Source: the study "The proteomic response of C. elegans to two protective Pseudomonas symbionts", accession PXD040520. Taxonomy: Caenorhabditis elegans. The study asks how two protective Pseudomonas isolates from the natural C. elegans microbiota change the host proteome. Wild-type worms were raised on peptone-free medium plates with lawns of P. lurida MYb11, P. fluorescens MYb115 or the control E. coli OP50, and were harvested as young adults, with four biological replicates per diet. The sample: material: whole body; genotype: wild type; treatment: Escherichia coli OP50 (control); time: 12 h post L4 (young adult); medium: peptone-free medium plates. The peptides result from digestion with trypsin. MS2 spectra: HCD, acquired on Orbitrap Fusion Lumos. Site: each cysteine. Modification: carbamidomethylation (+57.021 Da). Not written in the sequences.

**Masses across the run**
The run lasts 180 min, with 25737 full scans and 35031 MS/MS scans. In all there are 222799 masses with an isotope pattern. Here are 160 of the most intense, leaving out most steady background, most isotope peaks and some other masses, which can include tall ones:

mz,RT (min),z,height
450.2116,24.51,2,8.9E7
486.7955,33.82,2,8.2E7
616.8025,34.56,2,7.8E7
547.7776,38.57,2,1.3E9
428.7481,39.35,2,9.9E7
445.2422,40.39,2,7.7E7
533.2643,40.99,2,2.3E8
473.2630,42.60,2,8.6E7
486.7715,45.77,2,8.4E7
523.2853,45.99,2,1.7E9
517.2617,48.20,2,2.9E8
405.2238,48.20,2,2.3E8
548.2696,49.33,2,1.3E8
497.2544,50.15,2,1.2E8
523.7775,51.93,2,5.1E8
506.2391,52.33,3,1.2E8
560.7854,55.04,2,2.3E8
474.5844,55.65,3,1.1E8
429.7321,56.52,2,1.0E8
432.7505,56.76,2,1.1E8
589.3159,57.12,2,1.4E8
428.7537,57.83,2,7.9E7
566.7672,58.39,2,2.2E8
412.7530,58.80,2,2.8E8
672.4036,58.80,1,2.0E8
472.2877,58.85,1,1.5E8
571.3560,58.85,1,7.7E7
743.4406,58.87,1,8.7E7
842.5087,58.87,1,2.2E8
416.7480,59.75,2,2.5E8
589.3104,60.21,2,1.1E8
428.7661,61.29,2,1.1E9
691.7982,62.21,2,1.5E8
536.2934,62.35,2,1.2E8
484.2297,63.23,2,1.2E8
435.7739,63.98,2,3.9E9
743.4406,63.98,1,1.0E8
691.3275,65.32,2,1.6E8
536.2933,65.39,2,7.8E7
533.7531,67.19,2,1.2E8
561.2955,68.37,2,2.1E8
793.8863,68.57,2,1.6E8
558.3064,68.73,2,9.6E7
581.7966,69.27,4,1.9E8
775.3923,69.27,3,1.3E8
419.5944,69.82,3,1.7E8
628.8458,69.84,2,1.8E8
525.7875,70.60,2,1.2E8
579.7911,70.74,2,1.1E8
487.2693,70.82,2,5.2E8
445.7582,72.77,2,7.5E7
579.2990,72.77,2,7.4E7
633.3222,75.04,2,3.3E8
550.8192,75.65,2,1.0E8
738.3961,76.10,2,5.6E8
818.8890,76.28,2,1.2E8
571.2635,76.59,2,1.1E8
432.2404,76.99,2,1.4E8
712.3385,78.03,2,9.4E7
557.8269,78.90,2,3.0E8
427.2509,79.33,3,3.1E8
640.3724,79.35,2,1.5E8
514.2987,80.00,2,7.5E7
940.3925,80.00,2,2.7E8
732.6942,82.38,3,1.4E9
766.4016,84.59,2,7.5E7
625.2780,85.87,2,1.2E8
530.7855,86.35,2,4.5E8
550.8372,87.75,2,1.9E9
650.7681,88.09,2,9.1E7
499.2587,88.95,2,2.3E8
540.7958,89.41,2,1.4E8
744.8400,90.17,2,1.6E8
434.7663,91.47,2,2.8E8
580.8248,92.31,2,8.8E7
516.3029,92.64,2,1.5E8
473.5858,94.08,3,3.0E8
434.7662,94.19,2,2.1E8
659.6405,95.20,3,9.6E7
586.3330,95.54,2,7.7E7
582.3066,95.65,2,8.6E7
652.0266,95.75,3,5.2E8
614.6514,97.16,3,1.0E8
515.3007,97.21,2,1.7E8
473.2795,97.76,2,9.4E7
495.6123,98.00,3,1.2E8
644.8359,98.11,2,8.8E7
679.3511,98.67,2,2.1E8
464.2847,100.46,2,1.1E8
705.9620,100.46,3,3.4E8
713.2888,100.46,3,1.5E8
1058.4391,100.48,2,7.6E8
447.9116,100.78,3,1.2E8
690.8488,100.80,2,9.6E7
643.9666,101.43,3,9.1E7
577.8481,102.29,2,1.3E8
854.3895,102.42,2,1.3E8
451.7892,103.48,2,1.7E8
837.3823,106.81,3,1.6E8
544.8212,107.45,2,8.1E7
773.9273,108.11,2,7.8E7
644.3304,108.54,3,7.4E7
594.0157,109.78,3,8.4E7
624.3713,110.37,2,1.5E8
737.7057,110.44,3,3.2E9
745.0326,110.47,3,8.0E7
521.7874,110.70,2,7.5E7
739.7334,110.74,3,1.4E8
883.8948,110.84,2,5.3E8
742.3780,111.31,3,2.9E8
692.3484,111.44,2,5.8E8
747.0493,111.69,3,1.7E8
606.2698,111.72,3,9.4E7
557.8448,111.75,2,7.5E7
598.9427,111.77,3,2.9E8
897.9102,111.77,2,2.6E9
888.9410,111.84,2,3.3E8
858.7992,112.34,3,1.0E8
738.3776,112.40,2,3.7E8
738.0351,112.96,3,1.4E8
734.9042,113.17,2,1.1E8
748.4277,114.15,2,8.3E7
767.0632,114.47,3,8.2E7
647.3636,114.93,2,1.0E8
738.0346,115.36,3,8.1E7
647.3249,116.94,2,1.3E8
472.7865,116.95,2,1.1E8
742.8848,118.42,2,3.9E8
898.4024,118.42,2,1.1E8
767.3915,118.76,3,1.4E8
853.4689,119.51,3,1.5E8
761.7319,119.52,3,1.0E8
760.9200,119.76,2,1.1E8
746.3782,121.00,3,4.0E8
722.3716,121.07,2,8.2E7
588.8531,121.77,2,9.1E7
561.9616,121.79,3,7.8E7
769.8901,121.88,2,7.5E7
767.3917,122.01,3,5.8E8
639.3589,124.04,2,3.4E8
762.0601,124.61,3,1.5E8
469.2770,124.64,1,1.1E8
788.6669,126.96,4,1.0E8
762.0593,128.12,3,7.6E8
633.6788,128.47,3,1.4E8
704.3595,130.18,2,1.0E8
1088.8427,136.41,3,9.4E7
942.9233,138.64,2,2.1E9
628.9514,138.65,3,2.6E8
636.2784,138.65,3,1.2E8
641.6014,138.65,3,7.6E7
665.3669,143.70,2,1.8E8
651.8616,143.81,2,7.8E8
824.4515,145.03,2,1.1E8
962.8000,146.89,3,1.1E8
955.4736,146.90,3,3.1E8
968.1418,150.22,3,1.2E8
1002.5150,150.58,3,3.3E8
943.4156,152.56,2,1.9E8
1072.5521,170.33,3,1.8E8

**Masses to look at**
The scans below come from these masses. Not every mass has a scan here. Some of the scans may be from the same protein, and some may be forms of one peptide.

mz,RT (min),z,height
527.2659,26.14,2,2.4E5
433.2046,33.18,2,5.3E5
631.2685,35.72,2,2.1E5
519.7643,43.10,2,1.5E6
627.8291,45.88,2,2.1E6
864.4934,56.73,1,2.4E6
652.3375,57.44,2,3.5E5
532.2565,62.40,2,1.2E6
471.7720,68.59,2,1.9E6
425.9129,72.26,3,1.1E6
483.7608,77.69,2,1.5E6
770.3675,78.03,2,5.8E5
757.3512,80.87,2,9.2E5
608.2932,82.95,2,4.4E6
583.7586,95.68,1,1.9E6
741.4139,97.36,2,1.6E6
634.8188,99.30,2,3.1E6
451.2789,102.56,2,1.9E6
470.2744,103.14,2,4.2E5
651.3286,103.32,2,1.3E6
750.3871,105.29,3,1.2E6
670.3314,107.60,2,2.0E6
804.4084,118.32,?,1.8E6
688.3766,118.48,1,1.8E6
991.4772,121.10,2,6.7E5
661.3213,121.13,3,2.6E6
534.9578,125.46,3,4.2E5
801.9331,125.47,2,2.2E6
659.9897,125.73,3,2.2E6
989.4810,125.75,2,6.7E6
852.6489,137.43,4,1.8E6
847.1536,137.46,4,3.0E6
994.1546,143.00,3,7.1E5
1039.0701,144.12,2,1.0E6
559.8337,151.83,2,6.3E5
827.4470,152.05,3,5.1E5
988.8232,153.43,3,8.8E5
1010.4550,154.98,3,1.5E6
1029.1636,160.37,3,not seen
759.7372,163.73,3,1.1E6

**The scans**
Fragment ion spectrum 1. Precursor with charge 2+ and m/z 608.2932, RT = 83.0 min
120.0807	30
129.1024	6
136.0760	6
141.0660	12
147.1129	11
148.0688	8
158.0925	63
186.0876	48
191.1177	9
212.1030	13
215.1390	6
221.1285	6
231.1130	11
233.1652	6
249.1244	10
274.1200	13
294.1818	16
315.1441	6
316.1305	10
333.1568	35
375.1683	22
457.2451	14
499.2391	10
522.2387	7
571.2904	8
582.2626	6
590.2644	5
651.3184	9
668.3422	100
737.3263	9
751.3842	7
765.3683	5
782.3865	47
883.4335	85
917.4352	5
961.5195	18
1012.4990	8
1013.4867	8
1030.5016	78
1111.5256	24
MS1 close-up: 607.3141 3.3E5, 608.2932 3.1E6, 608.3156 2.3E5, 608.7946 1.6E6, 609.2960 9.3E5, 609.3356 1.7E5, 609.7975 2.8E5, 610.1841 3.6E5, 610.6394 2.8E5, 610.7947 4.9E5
Peptide call: NAFTNPNYFK
Probability correct: 0.99
Source protein: Cytochrome b-c1 complex subunit 10 (ucr-11, Q8MXI1)
Peak assignments:
m/z 120.0807: immonium F
m/z 129.1024: y1-H2O
m/z 136.0760: immonium Y
m/z 147.1129: y1
m/z 158.0925: a2
m/z 186.0876: b2
m/z 212.1030: int(NP)
m/z 221.1285: int(FT-CO)
m/z 231.1130: int(FT-H2O)
m/z 249.1244: int(FT)
m/z 294.1818: y2
m/z 315.1441: b3-H2O
m/z 316.1305: b3-NH3
m/z 333.1568: b3
m/z 375.1683: int(PNY)
m/z 457.2451: y3
m/z 522.2387: int(PNYF)
m/z 571.2904: y4
m/z 651.3184: y5-NH3
m/z 668.3422: y5
m/z 782.3865: y6
m/z 883.4335: y7
m/z 1012.4990: y8-H2O
m/z 1030.5016: y8

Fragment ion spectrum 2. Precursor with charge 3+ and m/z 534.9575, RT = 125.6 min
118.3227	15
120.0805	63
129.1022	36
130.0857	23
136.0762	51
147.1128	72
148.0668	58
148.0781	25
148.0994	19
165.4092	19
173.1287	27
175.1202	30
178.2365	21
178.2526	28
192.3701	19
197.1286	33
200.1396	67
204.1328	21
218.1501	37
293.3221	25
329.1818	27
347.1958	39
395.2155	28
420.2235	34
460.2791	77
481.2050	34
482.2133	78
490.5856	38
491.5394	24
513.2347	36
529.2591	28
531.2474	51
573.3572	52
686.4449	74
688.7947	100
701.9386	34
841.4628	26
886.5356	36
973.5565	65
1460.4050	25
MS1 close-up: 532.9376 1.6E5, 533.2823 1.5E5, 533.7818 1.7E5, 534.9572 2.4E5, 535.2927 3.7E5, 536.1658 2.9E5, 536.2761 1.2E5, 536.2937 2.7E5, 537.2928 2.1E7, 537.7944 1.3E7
Peptide call: TDVNTVSAELLLEAK
Probability correct: 0.99
Source protein: Multifunctional protein pyr-1 (pyr-1, Q18990)
Peak assignments:
m/z 129.1022: y1-H2O
m/z 130.0857: y1-NH3
m/z 147.1128: y1
m/z 200.1396: y2-H2O
m/z 218.1501: y2
m/z 329.1818: y3-H2O
m/z 347.1958: y3
m/z 460.2791: y4
m/z 513.2347: b5-H2O
m/z 531.2474: b5
m/z 573.3572: y5
m/z 686.4449: y6
m/z 886.5356: y8
m/z 973.5565: y9

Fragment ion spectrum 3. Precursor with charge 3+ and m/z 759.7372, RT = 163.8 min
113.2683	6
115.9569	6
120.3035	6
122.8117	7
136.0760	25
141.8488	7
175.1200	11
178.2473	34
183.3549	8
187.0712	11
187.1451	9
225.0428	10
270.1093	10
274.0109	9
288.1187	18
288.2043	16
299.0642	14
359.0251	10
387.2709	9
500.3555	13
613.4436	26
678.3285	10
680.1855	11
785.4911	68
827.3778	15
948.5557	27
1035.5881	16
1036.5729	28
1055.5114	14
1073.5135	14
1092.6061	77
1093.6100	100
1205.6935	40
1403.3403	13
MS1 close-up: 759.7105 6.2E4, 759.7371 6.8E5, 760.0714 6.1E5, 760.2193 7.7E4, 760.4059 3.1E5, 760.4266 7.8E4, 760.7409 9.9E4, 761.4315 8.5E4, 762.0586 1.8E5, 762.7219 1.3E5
Peptide call: GETLEDTVQVLGSYGDILVLR
Probability correct: 0.99
Source protein: Multifunctional protein pyr-1 (pyr-1, Q18990)
Peak assignments:
m/z 136.0760: immonium Y
m/z 175.1200: y1
m/z 187.0712: b2
m/z 270.1093: b3-H2O
m/z 288.1187: b3
m/z 288.2043: y2
m/z 387.2709: y3
m/z 500.3555: y4
m/z 613.4436: y5
m/z 785.4911: y7
m/z 827.3778: b8-H2O
m/z 948.5557: y8
m/z 1035.5881: y9
m/z 1092.6061: y10
m/z 1093.6100: y10 isotope
m/z 1205.6935: y11

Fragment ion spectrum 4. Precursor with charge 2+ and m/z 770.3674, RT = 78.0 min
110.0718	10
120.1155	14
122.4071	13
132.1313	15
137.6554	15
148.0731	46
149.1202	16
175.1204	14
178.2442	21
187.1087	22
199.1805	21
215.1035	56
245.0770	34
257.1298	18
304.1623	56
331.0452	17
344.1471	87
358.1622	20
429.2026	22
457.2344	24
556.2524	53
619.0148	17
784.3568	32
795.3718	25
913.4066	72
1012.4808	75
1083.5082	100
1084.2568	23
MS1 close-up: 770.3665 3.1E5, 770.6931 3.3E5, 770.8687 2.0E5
Peptide call: VDEIAVELDHDER
Probability correct: 0.99
Source protein: Multifunctional protein pyr-1 (pyr-1, Q18990)
Peak assignments:
m/z 110.0718: immonium H
m/z 175.1204: y1
m/z 187.1087: a2
m/z 215.1035: b2
m/z 245.0770: int(DE)
m/z 304.1623: y2
m/z 344.1471: b3
m/z 358.1622: int(DEI)
m/z 429.2026: int(DEIA)
m/z 457.2344: b4
m/z 556.2524: y4
m/z 784.3568: y6
m/z 913.4066: y7
m/z 1012.4808: y8
m/z 1083.5082: y9

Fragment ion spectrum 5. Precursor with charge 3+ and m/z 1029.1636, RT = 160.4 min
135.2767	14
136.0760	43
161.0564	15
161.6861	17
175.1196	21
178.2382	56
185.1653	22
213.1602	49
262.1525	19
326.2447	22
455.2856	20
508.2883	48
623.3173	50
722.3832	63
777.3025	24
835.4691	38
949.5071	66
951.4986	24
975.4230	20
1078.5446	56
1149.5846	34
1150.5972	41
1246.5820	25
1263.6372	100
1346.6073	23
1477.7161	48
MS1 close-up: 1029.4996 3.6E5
Peptide call: LVIESDNAQNFDYVDVNAENLVDFVSR
Probability correct: 0.99
Source protein: Multifunctional protein pyr-1 (pyr-1, Q18990)
Peak assignments:
m/z 136.0760: immonium Y
m/z 175.1196: y1
m/z 185.1653: a2
m/z 213.1602: b2
m/z 262.1525: y2
m/z 326.2447: b3
m/z 455.2856: b4
m/z 508.2883: y4
m/z 623.3173: y5
m/z 722.3832: y6
m/z 835.4691: y7
m/z 949.5071: y8
m/z 1078.5446: y9
m/z 1149.5846: y10
m/z 1150.5972: y10 isotope
m/z 1263.6372: y11
m/z 1346.6073: b12
m/z 1477.7161: y13

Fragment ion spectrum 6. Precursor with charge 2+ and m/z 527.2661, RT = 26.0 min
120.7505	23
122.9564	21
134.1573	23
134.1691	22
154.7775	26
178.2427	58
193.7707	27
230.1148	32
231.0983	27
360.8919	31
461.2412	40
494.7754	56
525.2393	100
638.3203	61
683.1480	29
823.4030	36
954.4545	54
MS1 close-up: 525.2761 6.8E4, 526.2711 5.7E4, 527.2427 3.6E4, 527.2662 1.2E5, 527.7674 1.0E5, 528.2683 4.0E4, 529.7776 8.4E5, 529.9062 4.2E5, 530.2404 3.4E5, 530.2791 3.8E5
Peptide call: VSTQIGSSM[+15.9949]K
Probability correct: 0.90
Source protein: Multifunctional protein pyr-1 (pyr-1, Q18990)
Peak assignments:
m/z 525.2393: y5
m/z 638.3203: y6
m/z 954.4545: y9

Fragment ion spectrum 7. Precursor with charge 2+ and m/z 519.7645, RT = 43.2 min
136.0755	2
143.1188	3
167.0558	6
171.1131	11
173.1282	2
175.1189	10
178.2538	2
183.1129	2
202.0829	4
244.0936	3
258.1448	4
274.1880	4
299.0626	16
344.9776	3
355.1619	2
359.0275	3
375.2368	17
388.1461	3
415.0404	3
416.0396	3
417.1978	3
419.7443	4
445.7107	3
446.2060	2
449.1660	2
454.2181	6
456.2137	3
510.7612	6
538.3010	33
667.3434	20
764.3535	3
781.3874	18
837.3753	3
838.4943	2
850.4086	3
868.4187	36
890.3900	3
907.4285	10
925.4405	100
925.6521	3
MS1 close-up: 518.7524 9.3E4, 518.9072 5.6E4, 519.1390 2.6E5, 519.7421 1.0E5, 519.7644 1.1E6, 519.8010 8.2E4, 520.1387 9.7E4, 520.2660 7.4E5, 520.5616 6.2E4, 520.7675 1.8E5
Peptide call: IGSNEYTVR
Probability correct: 0.99
Source protein: Multifunctional protein pyr-1 (pyr-1, Q18990)
Peak assignments:
m/z 136.0755: immonium Y
m/z 143.1188: a2
m/z 171.1131: b2
m/z 175.1189: y1
m/z 202.0829: int(SN)
m/z 244.0936: int(NE)
m/z 258.1448: b3
m/z 274.1880: y2
m/z 355.1619: b4-NH3
m/z 375.2368: y3
m/z 388.1461: int(GSNE)
m/z 454.2181: y8-H2O++
m/z 510.7612: prec-H2O++
m/z 538.3010: y4
m/z 667.3434: y5
m/z 764.3535: y6-NH3
m/z 781.3874: y6
m/z 850.4086: y7-H2O
m/z 868.4187: y7
m/z 907.4285: y8-H2O
m/z 925.4405: y8

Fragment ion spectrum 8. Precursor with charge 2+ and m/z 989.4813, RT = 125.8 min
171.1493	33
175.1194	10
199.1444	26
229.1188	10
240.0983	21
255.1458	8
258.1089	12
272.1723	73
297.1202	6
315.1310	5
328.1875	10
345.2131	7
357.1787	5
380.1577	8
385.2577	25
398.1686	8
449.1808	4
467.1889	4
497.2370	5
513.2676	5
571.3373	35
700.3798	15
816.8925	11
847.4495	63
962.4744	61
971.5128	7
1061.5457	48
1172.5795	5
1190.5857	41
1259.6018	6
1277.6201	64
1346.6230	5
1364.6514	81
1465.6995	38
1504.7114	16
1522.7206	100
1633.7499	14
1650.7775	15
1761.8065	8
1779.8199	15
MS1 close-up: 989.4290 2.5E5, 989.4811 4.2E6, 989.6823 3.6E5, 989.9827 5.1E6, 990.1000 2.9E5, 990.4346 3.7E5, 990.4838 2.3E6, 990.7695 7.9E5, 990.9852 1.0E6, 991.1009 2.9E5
Peptide call: VVEQGTSSEVDFEWIPR
Probability correct: 0.99
Source protein: Translocon-associated protein subunit alpha (trap-1, Q95XT5)
Peak assignments:
m/z 171.1493: a2
m/z 175.1194: y1
m/z 199.1444: b2
m/z 229.1188: int(VE)
m/z 240.0983: int(EQ-H2O)
m/z 255.1458: y2-NH3
m/z 258.1089: int(EQ)
m/z 272.1723: y2
m/z 297.1202: int(EQG-H2O)
m/z 315.1310: int(EQG)
m/z 328.1875: b3
m/z 357.1787: int(VEQ)
m/z 385.2577: y3
m/z 513.2676: b5
m/z 571.3373: y4
m/z 700.3798: y5
m/z 816.8925: y14-H2O++
m/z 847.4495: y6
m/z 962.4744: y7
m/z 1061.5457: y8
m/z 1172.5795: y9-H2O
m/z 1190.5857: y9
m/z 1259.6018: y10-H2O
m/z 1277.6201: y10
m/z 1364.6514: y11
m/z 1465.6995: y12
m/z 1504.7114: y13-H2O
m/z 1522.7206: y13
m/z 1633.7499: y14-NH3
m/z 1650.7775: y14
m/z 1761.8065: y15-H2O
m/z 1779.8199: y15

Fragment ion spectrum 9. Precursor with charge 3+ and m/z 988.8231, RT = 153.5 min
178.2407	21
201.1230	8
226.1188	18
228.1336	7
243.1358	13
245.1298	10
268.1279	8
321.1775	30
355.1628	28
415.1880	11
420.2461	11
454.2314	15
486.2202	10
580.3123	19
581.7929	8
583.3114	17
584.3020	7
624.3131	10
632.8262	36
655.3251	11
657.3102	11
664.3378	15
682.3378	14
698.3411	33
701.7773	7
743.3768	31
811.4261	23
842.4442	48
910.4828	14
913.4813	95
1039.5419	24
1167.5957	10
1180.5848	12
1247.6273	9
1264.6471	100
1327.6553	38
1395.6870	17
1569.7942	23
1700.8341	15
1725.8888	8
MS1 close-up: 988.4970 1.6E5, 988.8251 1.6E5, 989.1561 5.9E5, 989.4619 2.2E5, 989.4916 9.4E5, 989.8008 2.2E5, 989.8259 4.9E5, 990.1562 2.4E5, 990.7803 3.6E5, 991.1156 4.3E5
Peptide call: DITLHYVAPSTELEMPQEVLDYVSSK
Probability correct: 0.99
Source protein: Multifunctional protein pyr-1 (pyr-1, Q18990)
Peak assignments:
m/z 201.1230: a2
m/z 226.1188: int(PQ)
m/z 243.1358: int(EL)
m/z 321.1775: y3
m/z 355.1628: int(PQE)
m/z 420.2461: y4
m/z 454.2314: int(PQEV)
m/z 580.3123: b5
m/z 583.3114: y5
m/z 584.3020: y10++
m/z 624.3131: y11-NH3++
m/z 632.8262: y11++
m/z 655.3251: b12-H2O++
m/z 657.3102: int(PSTELE)
m/z 664.3378: b12++
m/z 698.3411: y6
m/z 743.3768: b6
m/z 811.4261: y7
m/z 842.4442: b7
m/z 910.4828: y8
m/z 913.4813: b8
m/z 1039.5419: y9
m/z 1167.5957: y10
m/z 1247.6273: y11-NH3
m/z 1264.6471: y11
m/z 1327.6553: b12
m/z 1395.6870: y12
m/z 1569.7942: b14
m/z 1700.8341: b15

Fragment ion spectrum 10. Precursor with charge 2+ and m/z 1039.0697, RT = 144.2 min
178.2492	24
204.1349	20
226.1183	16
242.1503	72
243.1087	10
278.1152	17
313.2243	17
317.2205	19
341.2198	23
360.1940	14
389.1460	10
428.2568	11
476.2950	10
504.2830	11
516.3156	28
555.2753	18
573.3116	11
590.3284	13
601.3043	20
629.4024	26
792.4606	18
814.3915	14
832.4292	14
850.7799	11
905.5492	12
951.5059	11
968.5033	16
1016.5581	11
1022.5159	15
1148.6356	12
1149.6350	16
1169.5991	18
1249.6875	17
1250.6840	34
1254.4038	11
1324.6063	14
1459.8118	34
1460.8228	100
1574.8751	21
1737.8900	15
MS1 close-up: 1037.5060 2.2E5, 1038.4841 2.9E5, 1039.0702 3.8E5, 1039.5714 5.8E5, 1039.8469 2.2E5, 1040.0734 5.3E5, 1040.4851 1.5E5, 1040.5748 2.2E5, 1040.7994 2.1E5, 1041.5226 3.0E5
Peptide call: AGIVYNPITNELYLAQLGK
Probability correct: 0.99
Source protein: Inositol monophosphatase ttx-7 (ttx-7, Q19420)
Peak assignments:
m/z 204.1349: y2
m/z 242.1503: b3
m/z 278.1152: int(YN)
m/z 313.2243: a4
m/z 317.2205: y3
m/z 341.2198: b4
m/z 428.2568: y4-NH3
m/z 504.2830: b5
m/z 516.3156: y5
m/z 555.2753: int(PITNE)
m/z 601.3043: b6-NH3
m/z 629.4024: y6
m/z 792.4606: y7
m/z 905.5492: y8
m/z 1148.6356: y10
m/z 1149.6350: y10 isotope
m/z 1249.6875: y11
m/z 1459.8118: y13

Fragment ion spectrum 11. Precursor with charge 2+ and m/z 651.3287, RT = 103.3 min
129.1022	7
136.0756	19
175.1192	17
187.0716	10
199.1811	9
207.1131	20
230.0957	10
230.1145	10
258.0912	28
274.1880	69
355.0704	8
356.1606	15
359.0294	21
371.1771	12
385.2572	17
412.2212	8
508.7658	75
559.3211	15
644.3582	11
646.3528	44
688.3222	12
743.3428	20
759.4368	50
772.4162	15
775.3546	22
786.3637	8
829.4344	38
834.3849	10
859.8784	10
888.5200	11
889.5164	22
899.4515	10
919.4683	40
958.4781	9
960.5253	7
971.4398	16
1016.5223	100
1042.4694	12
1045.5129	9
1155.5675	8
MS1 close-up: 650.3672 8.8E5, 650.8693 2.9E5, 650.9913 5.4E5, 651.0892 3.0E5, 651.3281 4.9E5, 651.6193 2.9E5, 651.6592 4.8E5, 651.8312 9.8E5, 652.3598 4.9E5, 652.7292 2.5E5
Peptide call: ADVPCLSGIDVR
Probability correct: 0.99
Source protein: Multifunctional protein pyr-1 (pyr-1, Q18990)
Peak assignments:
m/z 175.1192: y1
m/z 187.0716: b2
m/z 230.0957: int(PC-CO)
m/z 258.0912: int(PC)
m/z 274.1880: y2
m/z 371.1771: int(PCL)
m/z 508.7658: y9++
m/z 559.3211: y5
m/z 646.3528: y6
m/z 743.3428: b7
m/z 759.4368: y7
m/z 919.4683: y8
m/z 1016.5223: y9

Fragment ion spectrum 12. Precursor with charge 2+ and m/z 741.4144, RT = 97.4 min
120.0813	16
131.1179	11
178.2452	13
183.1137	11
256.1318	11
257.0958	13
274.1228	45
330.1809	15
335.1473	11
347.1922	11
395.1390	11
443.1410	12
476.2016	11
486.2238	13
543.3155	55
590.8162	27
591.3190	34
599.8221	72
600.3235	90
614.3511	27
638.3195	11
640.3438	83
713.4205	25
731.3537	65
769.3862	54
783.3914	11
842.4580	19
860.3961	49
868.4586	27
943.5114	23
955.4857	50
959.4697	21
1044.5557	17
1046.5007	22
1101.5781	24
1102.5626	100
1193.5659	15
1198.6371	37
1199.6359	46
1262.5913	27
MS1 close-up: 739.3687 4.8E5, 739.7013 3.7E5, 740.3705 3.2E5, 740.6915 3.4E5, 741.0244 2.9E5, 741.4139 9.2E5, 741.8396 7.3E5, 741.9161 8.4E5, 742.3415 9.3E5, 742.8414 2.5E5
Peptide call: LGIPGTTEVAPVAEK
Probability correct: 0.99
Source protein: Phosphate carrier protein, mitochondrial (CELE_T05F1.8, Q9XUR1)
Peak assignments:
m/z 256.1318: int(PGT)
m/z 347.1922: y3
m/z 486.2238: int(PGTTE)
m/z 543.3155: y5
m/z 590.8162: y12-H2O++
m/z 591.3190: y12-H2O++ isotope
m/z 599.8221: y12++
m/z 600.3235: y12++ isotope
m/z 614.3511: y6
m/z 713.4205: y7
m/z 842.4580: y8
m/z 943.5114: y9
m/z 1044.5557: y10
m/z 1101.5781: y11
m/z 1198.6371: y12
m/z 1199.6359: y12 isotope

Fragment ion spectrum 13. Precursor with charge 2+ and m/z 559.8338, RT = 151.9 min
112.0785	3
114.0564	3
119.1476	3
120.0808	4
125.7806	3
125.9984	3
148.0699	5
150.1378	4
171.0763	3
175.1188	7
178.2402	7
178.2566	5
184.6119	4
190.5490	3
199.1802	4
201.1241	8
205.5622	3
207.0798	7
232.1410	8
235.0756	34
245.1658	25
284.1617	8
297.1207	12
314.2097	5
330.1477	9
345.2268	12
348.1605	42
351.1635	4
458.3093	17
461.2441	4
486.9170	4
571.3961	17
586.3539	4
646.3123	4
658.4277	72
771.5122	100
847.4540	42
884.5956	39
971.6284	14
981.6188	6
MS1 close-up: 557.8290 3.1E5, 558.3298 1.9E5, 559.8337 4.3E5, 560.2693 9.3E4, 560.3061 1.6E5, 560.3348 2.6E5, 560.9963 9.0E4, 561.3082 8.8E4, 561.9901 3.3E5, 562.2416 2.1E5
Peptide call: M[+15.9949]SILSLLLGR
Probability correct: 0.99
Source protein: Multifunctional protein pyr-1 (pyr-1, Q18990)
Peak assignments:
m/z 171.0763: b2-CH4SO
m/z 175.1188: y1
m/z 201.1241: int(SI)
m/z 207.0798: a2
m/z 232.1410: y2
m/z 235.0756: b2
m/z 284.1617: b3-CH4SO
m/z 314.2097: int(SIL)
m/z 330.1477: b3-H2O
m/z 345.2268: y3
m/z 348.1605: b3
m/z 458.3093: y4
m/z 461.2441: b4
m/z 571.3961: y5
m/z 658.4277: y6
m/z 771.5122: y7
m/z 884.5956: y8
m/z 971.6284: y9

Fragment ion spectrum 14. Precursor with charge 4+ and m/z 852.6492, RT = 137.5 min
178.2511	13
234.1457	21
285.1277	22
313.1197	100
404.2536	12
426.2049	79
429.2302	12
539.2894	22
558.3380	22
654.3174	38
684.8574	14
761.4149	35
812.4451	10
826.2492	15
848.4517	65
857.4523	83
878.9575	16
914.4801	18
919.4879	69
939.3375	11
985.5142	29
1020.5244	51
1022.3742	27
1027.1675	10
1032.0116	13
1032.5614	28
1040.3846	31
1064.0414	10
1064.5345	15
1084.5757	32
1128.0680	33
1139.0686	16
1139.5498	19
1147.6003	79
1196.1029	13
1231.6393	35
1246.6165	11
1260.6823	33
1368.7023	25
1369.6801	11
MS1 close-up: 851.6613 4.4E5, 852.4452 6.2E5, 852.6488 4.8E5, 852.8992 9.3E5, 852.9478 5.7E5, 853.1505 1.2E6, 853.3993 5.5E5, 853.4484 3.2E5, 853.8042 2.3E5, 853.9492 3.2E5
Peptide call: NSQEDDDLTIGASPDAGLAFHFVQPSDANVVR plus a sodium ion in place of a proton (+21.982 Da), site not determined
Probability correct: 0.40
Other candidates: something unlisted, 0.60
Source protein: Translocon-associated protein subunit alpha (trap-1, Q95XT5), if the peptide is right
Peak assignments:
m/z 313.1197: b3-NH3
m/z 429.2302: y8++
m/z 558.3380: y5
m/z 684.8574: y12++
m/z 826.2492: b7
m/z 857.4523: y8
m/z 878.9575: y16++
m/z 914.4801: y17++
m/z 939.3375: b8
m/z 985.5142: y9
m/z 1020.5244: y19++
m/z 1022.3742: b9-H2O
m/z 1040.3846: b9
m/z 1064.0414: y20++
m/z 1064.5345: y20++ isotope
m/z 1084.5757: y10
m/z 1128.0680: y22++
m/z 1231.6393: y11
m/z 1368.7023: y12

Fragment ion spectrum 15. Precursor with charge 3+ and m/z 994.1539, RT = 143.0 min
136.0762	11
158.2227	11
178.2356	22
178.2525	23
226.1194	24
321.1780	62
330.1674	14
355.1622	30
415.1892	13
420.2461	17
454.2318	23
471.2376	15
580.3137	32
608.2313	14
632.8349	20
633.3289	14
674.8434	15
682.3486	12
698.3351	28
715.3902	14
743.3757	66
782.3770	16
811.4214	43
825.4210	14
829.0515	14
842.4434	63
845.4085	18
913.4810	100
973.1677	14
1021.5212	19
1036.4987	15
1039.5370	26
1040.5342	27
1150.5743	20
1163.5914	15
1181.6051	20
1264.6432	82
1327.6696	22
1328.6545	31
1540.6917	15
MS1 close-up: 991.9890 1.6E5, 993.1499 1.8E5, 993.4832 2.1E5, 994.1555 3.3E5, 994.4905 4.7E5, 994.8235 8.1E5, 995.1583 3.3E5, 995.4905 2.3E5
Against scan 9, the neutral mass is about 15.99 Da heavier. The peaks in common include scan 9's b12, y3, y4, y6, y7, y9, y11 and y11++.
Peptide call: DITLHYVAPSTELEM[+15.9949]PQEVLDYVSSK
Probability correct: 0.99
Source protein: Multifunctional protein pyr-1 (pyr-1, Q18990)
Peak assignments:
m/z 136.0762: immonium Y
m/z 226.1194: int(PQ)
m/z 321.1780: y3
m/z 330.1674: b3
m/z 355.1622: int(PQE)
m/z 420.2461: y4
m/z 454.2318: int(PQEV)
m/z 471.2376: int(HYVA)
m/z 580.3137: b5
m/z 632.8349: y11++
m/z 698.3351: y6
m/z 743.3757: b6
m/z 811.4214: y7
m/z 842.4434: b7
m/z 913.4810: b8
m/z 1021.5212: y9-H2O
m/z 1039.5370: y9
m/z 1040.5342: y9 isotope
m/z 1150.5743: y10-NH3
m/z 1264.6432: y11
m/z 1327.6696: b12

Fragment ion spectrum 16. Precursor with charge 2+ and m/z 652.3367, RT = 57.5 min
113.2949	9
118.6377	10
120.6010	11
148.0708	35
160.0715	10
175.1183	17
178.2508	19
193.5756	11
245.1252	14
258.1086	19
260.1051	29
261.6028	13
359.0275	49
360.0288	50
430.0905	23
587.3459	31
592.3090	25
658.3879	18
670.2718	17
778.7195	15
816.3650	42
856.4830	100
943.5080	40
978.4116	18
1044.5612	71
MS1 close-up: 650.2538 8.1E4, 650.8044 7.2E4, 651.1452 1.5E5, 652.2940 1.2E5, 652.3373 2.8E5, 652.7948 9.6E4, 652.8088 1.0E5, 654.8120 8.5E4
Peptide call: MQTSPTAPTTLR
Probability correct: 0.99
Source protein: Phosphate carrier protein, mitochondrial (CELE_T05F1.8, Q9XUR1)
Peak assignments:
m/z 175.1183: y1
m/z 260.1051: b2
m/z 587.3459: y5
m/z 658.3879: y6
m/z 856.4830: y8
m/z 943.5080: y9
m/z 1044.5612: y10

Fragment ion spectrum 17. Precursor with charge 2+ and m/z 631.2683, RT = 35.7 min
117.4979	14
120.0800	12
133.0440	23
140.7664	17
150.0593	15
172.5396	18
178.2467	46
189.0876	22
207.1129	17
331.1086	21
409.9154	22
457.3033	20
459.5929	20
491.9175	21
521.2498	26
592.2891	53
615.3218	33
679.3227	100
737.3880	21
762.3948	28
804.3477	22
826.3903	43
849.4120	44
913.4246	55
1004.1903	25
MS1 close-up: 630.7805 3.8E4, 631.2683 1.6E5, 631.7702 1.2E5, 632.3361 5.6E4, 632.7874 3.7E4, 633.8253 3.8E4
Peptide call: TSCSFSAAM[+15.9949]QR
Probability correct: 0.99
Source protein: Multifunctional protein pyr-1 (pyr-1, Q18990)
Peak assignments:
m/z 120.0800: immonium F
m/z 133.0440: immonium C(cam)
m/z 189.0876: b2
m/z 331.1086: b3-H2O
m/z 521.2498: y4
m/z 592.2891: y5
m/z 615.3218: y6-CH4SO
m/z 679.3227: y6
m/z 762.3948: y7-CH4SO
m/z 826.3903: y7
m/z 913.4246: y8

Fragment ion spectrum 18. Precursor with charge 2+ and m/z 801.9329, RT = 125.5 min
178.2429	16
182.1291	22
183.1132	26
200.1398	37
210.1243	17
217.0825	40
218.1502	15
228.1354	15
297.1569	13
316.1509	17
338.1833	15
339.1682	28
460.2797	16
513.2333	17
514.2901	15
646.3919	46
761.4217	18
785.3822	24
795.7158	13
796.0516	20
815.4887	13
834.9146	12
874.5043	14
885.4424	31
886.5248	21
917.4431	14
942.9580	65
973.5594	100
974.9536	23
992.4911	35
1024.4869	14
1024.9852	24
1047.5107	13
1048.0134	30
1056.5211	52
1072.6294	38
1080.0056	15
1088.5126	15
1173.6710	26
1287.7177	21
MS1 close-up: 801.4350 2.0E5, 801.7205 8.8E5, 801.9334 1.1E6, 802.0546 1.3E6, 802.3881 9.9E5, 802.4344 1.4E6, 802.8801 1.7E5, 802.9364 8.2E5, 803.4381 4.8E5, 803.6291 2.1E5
The same neutral mass as scan 2, at another charge and at about the same time. The peaks in common include that scan's y2, y4, y8 and y9.
Peptide call: TDVNTVSAELLLEAK
Probability correct: 0.99
Source protein: Multifunctional protein pyr-1 (pyr-1, Q18990)
Peak assignments:
m/z 200.1398: y2-H2O
m/z 217.0825: b2
m/z 218.1502: y2
m/z 316.1509: b3
m/z 460.2797: y4
m/z 513.2333: b5-H2O
m/z 815.4887: y7
m/z 886.5248: y8
m/z 973.5594: y9
m/z 1072.6294: y10
m/z 1173.6710: y11
m/z 1287.7177: y12

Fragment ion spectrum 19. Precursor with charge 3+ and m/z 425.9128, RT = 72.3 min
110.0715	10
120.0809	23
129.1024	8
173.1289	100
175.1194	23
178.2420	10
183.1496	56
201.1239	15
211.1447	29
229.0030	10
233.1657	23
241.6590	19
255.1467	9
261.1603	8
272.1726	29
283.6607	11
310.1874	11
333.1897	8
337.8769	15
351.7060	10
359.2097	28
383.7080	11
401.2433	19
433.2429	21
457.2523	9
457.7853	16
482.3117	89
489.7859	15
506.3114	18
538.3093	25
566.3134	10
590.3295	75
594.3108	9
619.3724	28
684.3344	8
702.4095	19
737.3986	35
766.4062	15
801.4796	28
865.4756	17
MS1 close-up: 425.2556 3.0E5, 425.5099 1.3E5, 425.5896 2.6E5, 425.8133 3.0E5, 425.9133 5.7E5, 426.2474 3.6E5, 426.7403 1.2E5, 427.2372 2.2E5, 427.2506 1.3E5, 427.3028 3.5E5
Peptide call: SLPIVM[+15.9949]HPLPR
Probability correct: 0.99
Source protein: Multifunctional protein pyr-1 (pyr-1, Q18990)
Peak assignments:
m/z 110.0715: immonium H
m/z 173.1289: a2
m/z 175.1194: y1
m/z 183.1496: int(LP-CO)
m/z 201.1239: b2
m/z 211.1447: int(LP)
m/z 241.6590: y4++
m/z 255.1467: y2-NH3
m/z 272.1726: y2
m/z 310.1874: y5++
m/z 351.7060: y6-CH4SO++
m/z 359.2097: y9+++
m/z 383.7080: y6++
m/z 401.2433: y7-CH4SO++
m/z 433.2429: y7++
m/z 457.2523: int(PIVM[+15.9949])
m/z 457.7853: y8-CH4SO++
m/z 482.3117: y4
m/z 489.7859: y8++
m/z 506.3114: y9-CH4SO++
m/z 538.3093: y9++
m/z 594.3108: int(PIVM[+15.9949]H)
m/z 619.3724: y5
m/z 702.4095: y6-CH4SO
m/z 766.4062: y6
m/z 801.4796: y7-CH4SO
m/z 865.4756: y7

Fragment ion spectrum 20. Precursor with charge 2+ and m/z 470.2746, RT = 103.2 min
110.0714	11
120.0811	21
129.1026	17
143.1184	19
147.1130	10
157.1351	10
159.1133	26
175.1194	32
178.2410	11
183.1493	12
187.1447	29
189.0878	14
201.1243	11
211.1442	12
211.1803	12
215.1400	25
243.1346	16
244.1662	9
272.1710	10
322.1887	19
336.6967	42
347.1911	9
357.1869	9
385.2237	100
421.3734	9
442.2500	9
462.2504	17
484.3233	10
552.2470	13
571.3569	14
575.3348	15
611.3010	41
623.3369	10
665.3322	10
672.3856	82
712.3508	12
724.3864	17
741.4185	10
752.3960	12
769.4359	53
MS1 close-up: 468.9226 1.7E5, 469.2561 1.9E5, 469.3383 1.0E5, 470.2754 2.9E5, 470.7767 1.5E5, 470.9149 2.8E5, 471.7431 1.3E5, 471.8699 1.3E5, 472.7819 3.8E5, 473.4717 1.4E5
Peptide call: GLPPLWTR
Probability correct: 0.90
Source protein: Phosphate carrier protein, mitochondrial (CELE_T05F1.8, Q9XUR1)
Peak assignments:
m/z 143.1184: a2
m/z 175.1194: y1
m/z 183.1493: int(LP-CO)
m/z 211.1442: int(LP)
m/z 336.6967: y5++
m/z 385.2237: y6++
m/z 462.2504: y3
m/z 575.3348: y4
m/z 672.3856: y5
m/z 769.4359: y6

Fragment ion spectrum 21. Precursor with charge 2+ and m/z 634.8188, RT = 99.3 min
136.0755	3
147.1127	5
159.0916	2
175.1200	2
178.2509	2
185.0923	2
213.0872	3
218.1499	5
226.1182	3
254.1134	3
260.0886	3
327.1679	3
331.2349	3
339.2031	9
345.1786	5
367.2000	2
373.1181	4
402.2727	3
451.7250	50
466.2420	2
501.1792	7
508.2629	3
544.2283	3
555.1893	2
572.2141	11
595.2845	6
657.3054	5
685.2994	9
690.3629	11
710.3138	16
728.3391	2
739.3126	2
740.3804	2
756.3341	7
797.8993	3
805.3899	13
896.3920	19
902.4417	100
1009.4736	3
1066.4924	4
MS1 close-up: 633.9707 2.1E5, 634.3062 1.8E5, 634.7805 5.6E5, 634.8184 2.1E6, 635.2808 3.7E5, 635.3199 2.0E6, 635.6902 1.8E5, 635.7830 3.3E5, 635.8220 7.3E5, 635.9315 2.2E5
Peptide call: [-17.0265]-QAALPDCQALAK
Probability correct: 0.99
Source protein: Putative cuticle collagen 91 (col-91, P34391)
Peak assignments:
m/z 147.1127: y1
m/z 185.0923: int(PD-CO)
m/z 213.0872: int(PD)
m/z 218.1499: y2
m/z 226.1182: a3
m/z 254.1134: b3
m/z 331.2349: y3
m/z 339.2031: a4
m/z 367.2000: b4
m/z 373.1181: int(PDC)
m/z 402.2727: y4
m/z 451.7250: y8++
m/z 501.1792: int(PDCQ)
m/z 508.2629: y9++
m/z 572.2141: int(PDCQA)
m/z 685.2994: int(PDCQAL)
m/z 690.3629: y6
m/z 739.3126: b7
m/z 805.3899: y7
m/z 902.4417: y8

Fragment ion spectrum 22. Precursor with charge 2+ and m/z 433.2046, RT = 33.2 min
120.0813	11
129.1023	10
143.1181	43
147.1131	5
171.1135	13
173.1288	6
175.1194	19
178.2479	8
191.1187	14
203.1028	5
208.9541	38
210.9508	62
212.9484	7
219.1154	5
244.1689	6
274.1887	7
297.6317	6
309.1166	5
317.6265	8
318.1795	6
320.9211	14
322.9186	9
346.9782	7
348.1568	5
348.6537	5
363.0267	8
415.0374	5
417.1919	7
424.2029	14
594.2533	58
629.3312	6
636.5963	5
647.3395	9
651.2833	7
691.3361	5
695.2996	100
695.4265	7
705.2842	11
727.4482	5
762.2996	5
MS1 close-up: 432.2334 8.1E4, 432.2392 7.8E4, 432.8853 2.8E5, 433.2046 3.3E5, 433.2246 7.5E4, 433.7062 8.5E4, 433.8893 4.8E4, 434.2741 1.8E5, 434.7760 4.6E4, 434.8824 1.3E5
Peptide call: GLTCCVR
Probability correct: 0.80
Other candidates: something unlisted, 0.20
Source protein: glutamate--tRNA ligase (ears-1, Q23315), if the peptide is right
Peak assignments:
m/z 143.1181: a2
m/z 171.1135: b2
m/z 175.1194: y1
m/z 244.1689: a3
m/z 274.1887: y2
m/z 297.6317: y4++
m/z 348.1568: y5++
m/z 417.1919: y3-NH3
m/z 424.2029: prec-H2O++
m/z 594.2533: y4
m/z 695.2996: y5

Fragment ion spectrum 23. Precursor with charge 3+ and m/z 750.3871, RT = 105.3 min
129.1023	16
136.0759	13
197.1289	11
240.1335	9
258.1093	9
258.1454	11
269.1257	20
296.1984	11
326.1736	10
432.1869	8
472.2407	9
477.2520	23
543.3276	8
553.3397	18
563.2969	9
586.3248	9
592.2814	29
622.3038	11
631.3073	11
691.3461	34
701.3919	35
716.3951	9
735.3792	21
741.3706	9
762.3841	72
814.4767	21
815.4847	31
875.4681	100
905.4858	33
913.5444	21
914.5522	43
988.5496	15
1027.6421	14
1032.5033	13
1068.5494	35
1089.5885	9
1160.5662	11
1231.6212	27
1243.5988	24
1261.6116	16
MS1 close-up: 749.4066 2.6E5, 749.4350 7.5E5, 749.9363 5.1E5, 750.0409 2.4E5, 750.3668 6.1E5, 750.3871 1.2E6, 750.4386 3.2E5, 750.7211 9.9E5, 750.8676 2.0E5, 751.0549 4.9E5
Peptide call: KEPVVYGSGDQTILAVDCGLK
Probability correct: 0.99
Source protein: Multifunctional protein pyr-1 (pyr-1, Q18990)
Peak assignments:
m/z 129.1023: y1-H2O
m/z 136.0759: immonium Y
m/z 197.1289: int(PV)
m/z 240.1335: b2-H2O
m/z 258.1454: b2
m/z 296.1984: int(PVV)
m/z 326.1736: int(EPV)
m/z 477.2520: y4
m/z 553.3397: b5
m/z 592.2814: y5
m/z 622.3038: b12-H2O++
m/z 631.3073: b12++
m/z 691.3461: y6
m/z 716.3951: b6
m/z 735.3792: b14-H2O++
m/z 762.3841: y7
m/z 875.4681: y8
m/z 988.5496: y9
m/z 1032.5033: b10
m/z 1089.5885: y10
m/z 1160.5662: b11
m/z 1243.5988: b12-H2O
m/z 1261.6116: b12
Apparently also in the isolation window: LTEQIVIGTPGITR (2+), giving b4 472.2407, y5 543.3276, y7 701.3919, y8 814.4767, y9 913.5444

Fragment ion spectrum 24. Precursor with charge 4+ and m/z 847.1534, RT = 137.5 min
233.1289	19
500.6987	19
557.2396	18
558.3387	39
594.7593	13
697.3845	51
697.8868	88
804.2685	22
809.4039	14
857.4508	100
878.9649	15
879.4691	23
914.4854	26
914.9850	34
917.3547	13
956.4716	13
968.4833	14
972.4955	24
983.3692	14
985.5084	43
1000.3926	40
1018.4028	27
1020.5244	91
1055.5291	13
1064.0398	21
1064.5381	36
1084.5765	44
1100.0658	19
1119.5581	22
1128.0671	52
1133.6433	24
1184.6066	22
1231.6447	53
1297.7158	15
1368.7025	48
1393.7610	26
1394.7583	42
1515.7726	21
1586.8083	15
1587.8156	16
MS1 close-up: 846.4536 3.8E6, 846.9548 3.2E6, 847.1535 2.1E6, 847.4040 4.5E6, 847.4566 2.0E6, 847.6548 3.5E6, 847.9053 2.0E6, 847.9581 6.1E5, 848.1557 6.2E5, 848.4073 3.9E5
Peptide call: NSQEDDDLTIGASPDAGLAFHFVQPSDANVVR
Probability correct: 0.99
Source protein: Translocon-associated protein subunit alpha (trap-1, Q95XT5)
Peak assignments:
m/z 558.3387: y5
m/z 804.2685: b7
m/z 857.4508: y8
m/z 878.9649: y16++
m/z 879.4691: y16++ isotope
m/z 914.4854: y17++
m/z 914.9850: y17++ isotope
m/z 917.3547: b8
m/z 968.4833: y9-NH3
m/z 985.5084: y9
m/z 1000.3926: b9-H2O
m/z 1018.4028: b9
m/z 1020.5244: y19++
m/z 1055.5291: y20-NH3++
m/z 1064.0398: y20++
m/z 1064.5381: y20++ isotope
m/z 1084.5765: y10
m/z 1119.5581: y22-NH3++
m/z 1128.0671: y22++
m/z 1184.6066: y23++
m/z 1231.6447: y11
m/z 1368.7025: y12
m/z 1515.7726: y13
m/z 1586.8083: y14
m/z 1587.8156: y14 isotope

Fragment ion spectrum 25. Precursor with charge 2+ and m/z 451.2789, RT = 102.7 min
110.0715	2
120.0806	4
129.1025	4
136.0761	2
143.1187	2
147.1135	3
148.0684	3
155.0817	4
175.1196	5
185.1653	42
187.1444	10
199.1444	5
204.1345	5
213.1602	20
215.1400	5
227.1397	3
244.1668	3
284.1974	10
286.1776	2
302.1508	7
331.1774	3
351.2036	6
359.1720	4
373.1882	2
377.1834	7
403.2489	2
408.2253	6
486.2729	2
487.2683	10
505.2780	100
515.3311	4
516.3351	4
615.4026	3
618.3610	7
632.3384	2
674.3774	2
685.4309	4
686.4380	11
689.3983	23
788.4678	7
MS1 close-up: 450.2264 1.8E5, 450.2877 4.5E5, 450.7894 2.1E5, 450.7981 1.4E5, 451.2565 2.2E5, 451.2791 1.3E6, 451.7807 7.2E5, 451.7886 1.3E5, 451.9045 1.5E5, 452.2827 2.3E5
Peptide call: IVAIPGFGK
Probability correct: 0.99
Source protein: Multifunctional protein pyr-1 (pyr-1, Q18990)
Peak assignments:
m/z 120.0806: immonium F
m/z 129.1025: y1-H2O
m/z 147.1135: y1
m/z 155.0817: int(PG)
m/z 185.1653: a2
m/z 204.1345: y2
m/z 213.1602: b2
m/z 284.1974: b3
m/z 302.1508: int(PGF)
m/z 351.2036: y3
m/z 359.1720: int(PGFG)
m/z 408.2253: y4
m/z 505.2780: y5
m/z 618.3610: y6
m/z 689.3983: y7
m/z 788.4678: y8

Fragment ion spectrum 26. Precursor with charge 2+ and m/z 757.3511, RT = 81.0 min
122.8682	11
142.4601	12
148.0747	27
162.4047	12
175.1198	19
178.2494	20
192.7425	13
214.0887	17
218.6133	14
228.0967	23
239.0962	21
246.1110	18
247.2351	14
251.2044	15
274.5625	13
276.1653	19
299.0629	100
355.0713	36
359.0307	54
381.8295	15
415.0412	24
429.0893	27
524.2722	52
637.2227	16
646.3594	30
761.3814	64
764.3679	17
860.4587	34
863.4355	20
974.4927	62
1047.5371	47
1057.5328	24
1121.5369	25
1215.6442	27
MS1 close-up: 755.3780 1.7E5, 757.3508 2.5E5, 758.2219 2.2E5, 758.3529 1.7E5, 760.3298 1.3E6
Peptide call: SGTFM[+15.9949]NVDQELTR
Probability correct: 0.99
Source protein: Multifunctional protein pyr-1 (pyr-1, Q18990)
Peak assignments:
m/z 175.1198: y1
m/z 228.0967: b3-H2O
m/z 246.1110: b3
m/z 276.1653: y2
m/z 637.2227: b6-NH3
m/z 646.3594: y5
m/z 761.3814: y6
m/z 860.4587: y7
m/z 974.4927: y8
m/z 1057.5328: y9-CH4SO
m/z 1121.5369: y9

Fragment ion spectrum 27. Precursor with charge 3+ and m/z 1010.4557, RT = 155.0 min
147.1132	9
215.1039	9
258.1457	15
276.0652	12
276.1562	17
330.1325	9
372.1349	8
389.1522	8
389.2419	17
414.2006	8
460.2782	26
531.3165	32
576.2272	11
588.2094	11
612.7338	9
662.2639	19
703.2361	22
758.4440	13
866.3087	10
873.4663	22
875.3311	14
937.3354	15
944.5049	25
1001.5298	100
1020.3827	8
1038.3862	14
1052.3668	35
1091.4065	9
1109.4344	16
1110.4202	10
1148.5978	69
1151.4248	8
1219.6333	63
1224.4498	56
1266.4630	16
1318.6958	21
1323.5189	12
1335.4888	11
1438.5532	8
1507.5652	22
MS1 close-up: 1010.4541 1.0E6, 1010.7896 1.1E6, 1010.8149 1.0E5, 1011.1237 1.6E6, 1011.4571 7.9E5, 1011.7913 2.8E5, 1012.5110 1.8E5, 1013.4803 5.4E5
Peptide call: TAPCNSEDYADVDCLVAFGADNIAAIEK
Probability correct: 0.99
Source protein: UPF0375 protein ule-4 (ule-4, O62053)
Peak assignments:
m/z 147.1132: y1
m/z 215.1039: int(DV)
m/z 258.1457: y2-H2O
m/z 276.0652: int(DC)
m/z 276.1562: y2
m/z 330.1325: int(DVD)
m/z 372.1349: int(PCN)
m/z 389.1522: int(DCL)
m/z 389.2419: y3
m/z 414.2006: int(ADNI)
m/z 460.2782: y4
m/z 531.3165: y5
m/z 588.2094: int(PCNSE)
m/z 703.2361: int(PCNSED)
m/z 758.4440: y7
m/z 873.4663: y8
m/z 875.3311: b8
m/z 944.5049: y9
m/z 1001.5298: y10
m/z 1020.3827: b9-H2O
m/z 1038.3862: b9
m/z 1091.4065: b10-H2O
m/z 1109.4344: b10
m/z 1148.5978: y11
m/z 1219.6333: y12
m/z 1224.4498: b11
m/z 1318.6958: y13
m/z 1323.5189: b12
m/z 1438.5532: b13

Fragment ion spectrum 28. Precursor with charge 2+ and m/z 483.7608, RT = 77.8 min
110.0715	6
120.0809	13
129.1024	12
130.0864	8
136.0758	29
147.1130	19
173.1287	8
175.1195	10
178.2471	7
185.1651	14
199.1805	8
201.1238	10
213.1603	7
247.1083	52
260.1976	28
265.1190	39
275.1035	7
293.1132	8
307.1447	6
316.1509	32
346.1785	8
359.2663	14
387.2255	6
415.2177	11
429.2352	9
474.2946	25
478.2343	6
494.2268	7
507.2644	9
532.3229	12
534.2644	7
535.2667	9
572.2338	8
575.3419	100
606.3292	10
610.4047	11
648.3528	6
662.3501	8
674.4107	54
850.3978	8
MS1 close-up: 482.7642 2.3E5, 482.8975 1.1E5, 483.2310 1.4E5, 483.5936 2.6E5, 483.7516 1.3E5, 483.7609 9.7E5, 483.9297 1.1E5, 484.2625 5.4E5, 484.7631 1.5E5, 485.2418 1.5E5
Peptide call: EYVTDVIK
Probability correct: 0.99
Source protein: Multifunctional protein pyr-1 (pyr-1, Q18990)
Peak assignments:
m/z 129.1024: y1-H2O
m/z 130.0864: y1-NH3
m/z 136.0758: immonium Y
m/z 147.1130: y1
m/z 173.1287: int(VT-CO)
m/z 185.1651: int(VI-CO)
m/z 201.1238: int(VT)
m/z 213.1603: int(VI)
m/z 260.1976: y2
m/z 265.1190: a2
m/z 275.1035: b2-H2O
m/z 293.1132: b2
m/z 316.1509: int(VTD)
m/z 359.2663: y3
m/z 415.2177: int(VTDV)
m/z 429.2352: int(TDVI)
m/z 474.2946: y4
m/z 575.3419: y5
m/z 674.4107: y6

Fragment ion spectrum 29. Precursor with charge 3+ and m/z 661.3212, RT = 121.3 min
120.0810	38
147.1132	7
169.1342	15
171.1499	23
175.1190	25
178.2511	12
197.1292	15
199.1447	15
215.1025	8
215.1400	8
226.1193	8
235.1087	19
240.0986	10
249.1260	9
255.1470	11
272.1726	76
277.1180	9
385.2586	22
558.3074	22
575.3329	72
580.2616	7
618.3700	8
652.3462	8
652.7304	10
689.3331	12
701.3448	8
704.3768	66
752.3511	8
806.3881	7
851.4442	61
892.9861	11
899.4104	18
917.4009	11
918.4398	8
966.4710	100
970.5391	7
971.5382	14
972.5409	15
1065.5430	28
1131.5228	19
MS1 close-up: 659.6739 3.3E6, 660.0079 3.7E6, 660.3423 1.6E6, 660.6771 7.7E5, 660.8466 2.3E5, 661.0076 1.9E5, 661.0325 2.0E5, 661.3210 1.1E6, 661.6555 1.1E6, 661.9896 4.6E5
Compared with scan 8, this peptide measures about 3.99 Da heavier. The peaks in common include that scan's b2, y1, y2 and y3. Shifted by that mass: scan 8's y4 to 575.3329, y5 to 704.3768, y6 to 851.4442, y7 to 966.4710, y8 to 1065.5430.
Peptide call: VVEQGTSSEVDFEW[+3.9949]IPR
Probability correct: 0.90
Source protein: Translocon-associated protein subunit alpha (trap-1, Q95XT5)
Peak assignments:
m/z 120.0810: immonium F
m/z 171.1499: a2
m/z 175.1190: y1
m/z 199.1447: b2
m/z 215.1025: int(VD)
m/z 249.1260: int(FE-CO)
m/z 255.1470: y2-NH3
m/z 272.1726: y2
m/z 277.1180: int(FE)
m/z 385.2586: y3
m/z 558.3074: y4-NH3
m/z 575.3329: y4
m/z 701.3448: b7
m/z 704.3768: y5
m/z 851.4442: y6
m/z 899.4104: b9-H2O
m/z 966.4710: y7
m/z 1065.5430: y8
m/z 1131.5228: b11

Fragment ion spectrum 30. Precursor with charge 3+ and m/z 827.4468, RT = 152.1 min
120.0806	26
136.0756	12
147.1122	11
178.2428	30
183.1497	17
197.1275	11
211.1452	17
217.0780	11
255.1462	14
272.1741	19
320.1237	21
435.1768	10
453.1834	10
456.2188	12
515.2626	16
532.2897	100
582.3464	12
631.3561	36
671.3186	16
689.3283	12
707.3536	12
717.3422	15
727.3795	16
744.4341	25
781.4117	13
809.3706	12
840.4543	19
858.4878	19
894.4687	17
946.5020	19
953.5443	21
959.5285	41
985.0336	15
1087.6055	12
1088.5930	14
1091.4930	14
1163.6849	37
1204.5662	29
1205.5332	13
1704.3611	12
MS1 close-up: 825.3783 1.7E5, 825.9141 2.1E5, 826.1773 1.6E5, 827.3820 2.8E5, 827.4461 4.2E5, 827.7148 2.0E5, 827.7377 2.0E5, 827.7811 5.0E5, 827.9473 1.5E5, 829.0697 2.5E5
Peptide call: IPPGFPGVEYM[+15.9949]LPLLLTAVHDGK
Probability correct: 0.90
Source protein: Multifunctional protein pyr-1 (pyr-1, Q18990)
Peak assignments:
m/z 120.0806: immonium F
m/z 136.0756: immonium Y
m/z 147.1122: y1
m/z 183.1497: a2
m/z 211.1452: b2
m/z 456.2188: y4
m/z 582.3464: y11++
m/z 727.3795: y7
m/z 840.4543: y8
m/z 894.4687: b9
m/z 953.5443: y9
m/z 985.0336: y18++
m/z 1163.6849: y11
m/z 1204.5662: b11

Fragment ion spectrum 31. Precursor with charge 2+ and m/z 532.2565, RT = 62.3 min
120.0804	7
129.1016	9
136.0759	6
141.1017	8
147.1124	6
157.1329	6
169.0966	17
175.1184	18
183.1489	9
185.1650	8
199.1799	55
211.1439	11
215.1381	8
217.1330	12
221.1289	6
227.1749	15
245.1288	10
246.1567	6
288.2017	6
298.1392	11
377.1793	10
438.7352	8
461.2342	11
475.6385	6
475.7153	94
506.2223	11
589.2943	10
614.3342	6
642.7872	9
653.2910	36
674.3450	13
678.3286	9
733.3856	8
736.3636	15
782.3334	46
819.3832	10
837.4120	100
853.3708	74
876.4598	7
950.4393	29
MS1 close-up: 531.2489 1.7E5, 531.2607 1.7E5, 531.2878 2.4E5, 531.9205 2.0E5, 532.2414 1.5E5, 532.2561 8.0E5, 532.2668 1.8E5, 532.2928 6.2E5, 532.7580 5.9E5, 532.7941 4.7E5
Peptide call: LPAEFESDR
Probability correct: 0.99
Source protein: Multifunctional protein pyr-1 (pyr-1, Q18990)
Peak assignments:
m/z 120.0804: immonium F
m/z 141.1017: int(PA-CO)
m/z 169.0966: int(PA)
m/z 175.1184: y1
m/z 183.1489: a2
m/z 211.1439: b2
m/z 298.1392: int(PAE)
m/z 377.1793: y3
m/z 475.7153: y8++
m/z 506.2223: y4
m/z 653.2910: y5
m/z 782.3334: y6
m/z 853.3708: y7
Apparently also in the isolation window: IITFQNAEK (2+), giving y1 147.1124, b2 227.1749, y4 461.2342, y5 589.2943, y6 736.3636, y7 837.4120

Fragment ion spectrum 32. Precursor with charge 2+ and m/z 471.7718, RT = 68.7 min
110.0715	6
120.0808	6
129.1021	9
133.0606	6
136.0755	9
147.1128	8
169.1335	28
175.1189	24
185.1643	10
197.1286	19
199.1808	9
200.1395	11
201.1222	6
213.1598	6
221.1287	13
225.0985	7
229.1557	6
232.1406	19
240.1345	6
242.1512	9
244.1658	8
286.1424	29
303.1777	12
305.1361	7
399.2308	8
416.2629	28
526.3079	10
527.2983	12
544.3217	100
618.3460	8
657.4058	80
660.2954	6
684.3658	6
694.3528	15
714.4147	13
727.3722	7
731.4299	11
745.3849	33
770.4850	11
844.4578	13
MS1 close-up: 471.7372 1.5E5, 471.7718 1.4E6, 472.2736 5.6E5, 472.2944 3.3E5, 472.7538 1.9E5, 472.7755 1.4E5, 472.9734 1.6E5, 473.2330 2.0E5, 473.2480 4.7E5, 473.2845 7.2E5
Peptide call: GDIIQIQR
Probability correct: 0.99
Source protein: glutamate--tRNA ligase (ears-1, Q23315)
Peak assignments:
m/z 175.1189: y1
m/z 242.1512: int(IQ)
m/z 286.1424: b3
m/z 303.1777: y2
m/z 399.2308: b4
m/z 416.2629: y3
m/z 526.3079: y4-H2O
m/z 527.2983: y4-NH3
m/z 544.3217: y4
m/z 657.4058: y5
m/z 770.4850: y6

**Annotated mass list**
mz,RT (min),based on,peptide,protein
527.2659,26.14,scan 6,VSTQIGSSM[+15.9949]K,pyr-1
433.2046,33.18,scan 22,GLTCCVR (uncertain),"ears-1, if the peptide is right"
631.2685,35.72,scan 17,TSCSFSAAM[+15.9949]QR,pyr-1
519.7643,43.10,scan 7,IGSNEYTVR,pyr-1
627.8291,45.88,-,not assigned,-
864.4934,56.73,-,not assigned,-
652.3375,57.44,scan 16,MQTSPTAPTTLR,"Phosphate carrier protein, mitochondrial (Q9XUR1)"
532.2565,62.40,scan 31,LPAEFESDR,pyr-1
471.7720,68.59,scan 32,GDIIQIQR,ears-1
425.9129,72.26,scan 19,SLPIVM[+15.9949]HPLPR,pyr-1
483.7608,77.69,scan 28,EYVTDVIK,pyr-1
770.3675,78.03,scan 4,VDEIAVELDHDER,pyr-1
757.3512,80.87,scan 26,SGTFM[+15.9949]NVDQELTR,pyr-1
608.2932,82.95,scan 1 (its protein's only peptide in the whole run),NAFTNPNYFK,ucr-11 (rests on one peptide)
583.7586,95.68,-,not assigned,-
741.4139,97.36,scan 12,LGIPGTTEVAPVAEK,"Phosphate carrier protein, mitochondrial (Q9XUR1)"
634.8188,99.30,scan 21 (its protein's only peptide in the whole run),[-17.0265]-QAALPDCQALAK,col-91 (rests on one peptide)
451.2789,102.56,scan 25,IVAIPGFGK,pyr-1
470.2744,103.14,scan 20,GLPPLWTR,"Phosphate carrier protein, mitochondrial (Q9XUR1)"
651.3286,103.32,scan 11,ADVPCLSGIDVR,pyr-1
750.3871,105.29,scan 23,KEPVVYGSGDQTILAVDCGLK,pyr-1
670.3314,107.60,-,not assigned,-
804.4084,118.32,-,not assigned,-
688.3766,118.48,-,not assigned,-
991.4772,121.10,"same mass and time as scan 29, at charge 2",VVEQGTSSEVDFEW[+3.9949]IPR,trap-1
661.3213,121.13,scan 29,VVEQGTSSEVDFEW[+3.9949]IPR,trap-1
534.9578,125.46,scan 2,TDVNTVSAELLLEAK,pyr-1
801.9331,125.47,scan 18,TDVNTVSAELLLEAK,pyr-1
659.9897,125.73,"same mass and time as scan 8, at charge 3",VVEQGTSSEVDFEWIPR,trap-1
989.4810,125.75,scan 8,VVEQGTSSEVDFEWIPR,trap-1
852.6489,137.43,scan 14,"NSQEDDDLTIGASPDAGLAFHFVQPSDANVVR plus a sodium ion in place of a proton (+21.982 Da), site not determined (only a guess)","trap-1, if the peptide is right"
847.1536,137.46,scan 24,NSQEDDDLTIGASPDAGLAFHFVQPSDANVVR,trap-1
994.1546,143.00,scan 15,DITLHYVAPSTELEM[+15.9949]PQEVLDYVSSK,pyr-1
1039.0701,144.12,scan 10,AGIVYNPITNELYLAQLGK,ttx-7
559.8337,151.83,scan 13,M[+15.9949]SILSLLLGR,pyr-1
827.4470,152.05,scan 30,IPPGFPGVEYM[+15.9949]LPLLLTAVHDGK,pyr-1
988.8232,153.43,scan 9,DITLHYVAPSTELEMPQEVLDYVSSK,pyr-1
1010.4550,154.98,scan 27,TAPCNSEDYADVDCLVAFGADNIAAIEK,ule-4
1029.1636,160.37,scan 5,LVIESDNAQNFDYVDVNAENLVDFVSR,pyr-1
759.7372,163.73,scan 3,GETLEDTVQVLGSYGDILVLR,pyr-1

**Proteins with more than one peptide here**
- Scans 2, 3, 4, 5, 6, 7, 9, 11, 13, 15, 17, 18, 19, 23, 25, 26, 28, 30 and 31: 17 peptides of Multifunctional protein pyr-1 (pyr-1, Q18990). These scans cover residues 74-82, 115-126, 142-189, 365-377, 455-462, 749-758, 854-868, 881-889, 1711-1733, 1810-1818, 1930-1940, 1958-1978, 2053-2078, 2148-2171 and 2186-2195 of its 2198 residues.
- Scans 8, 24 and 29: 2 peptides of Translocon-associated protein subunit alpha (trap-1, Q95XT5). These scans cover residues 34-65 and 215-231 of its 257 residues. Scan 14 may belong here too.
- Scans 12, 16 and 20: 3 peptides of Phosphate carrier protein, mitochondrial (CELE_T05F1.8, Q9XUR1). These scans cover residues 174-185, 203-210 and 342-356 of its 393 residues.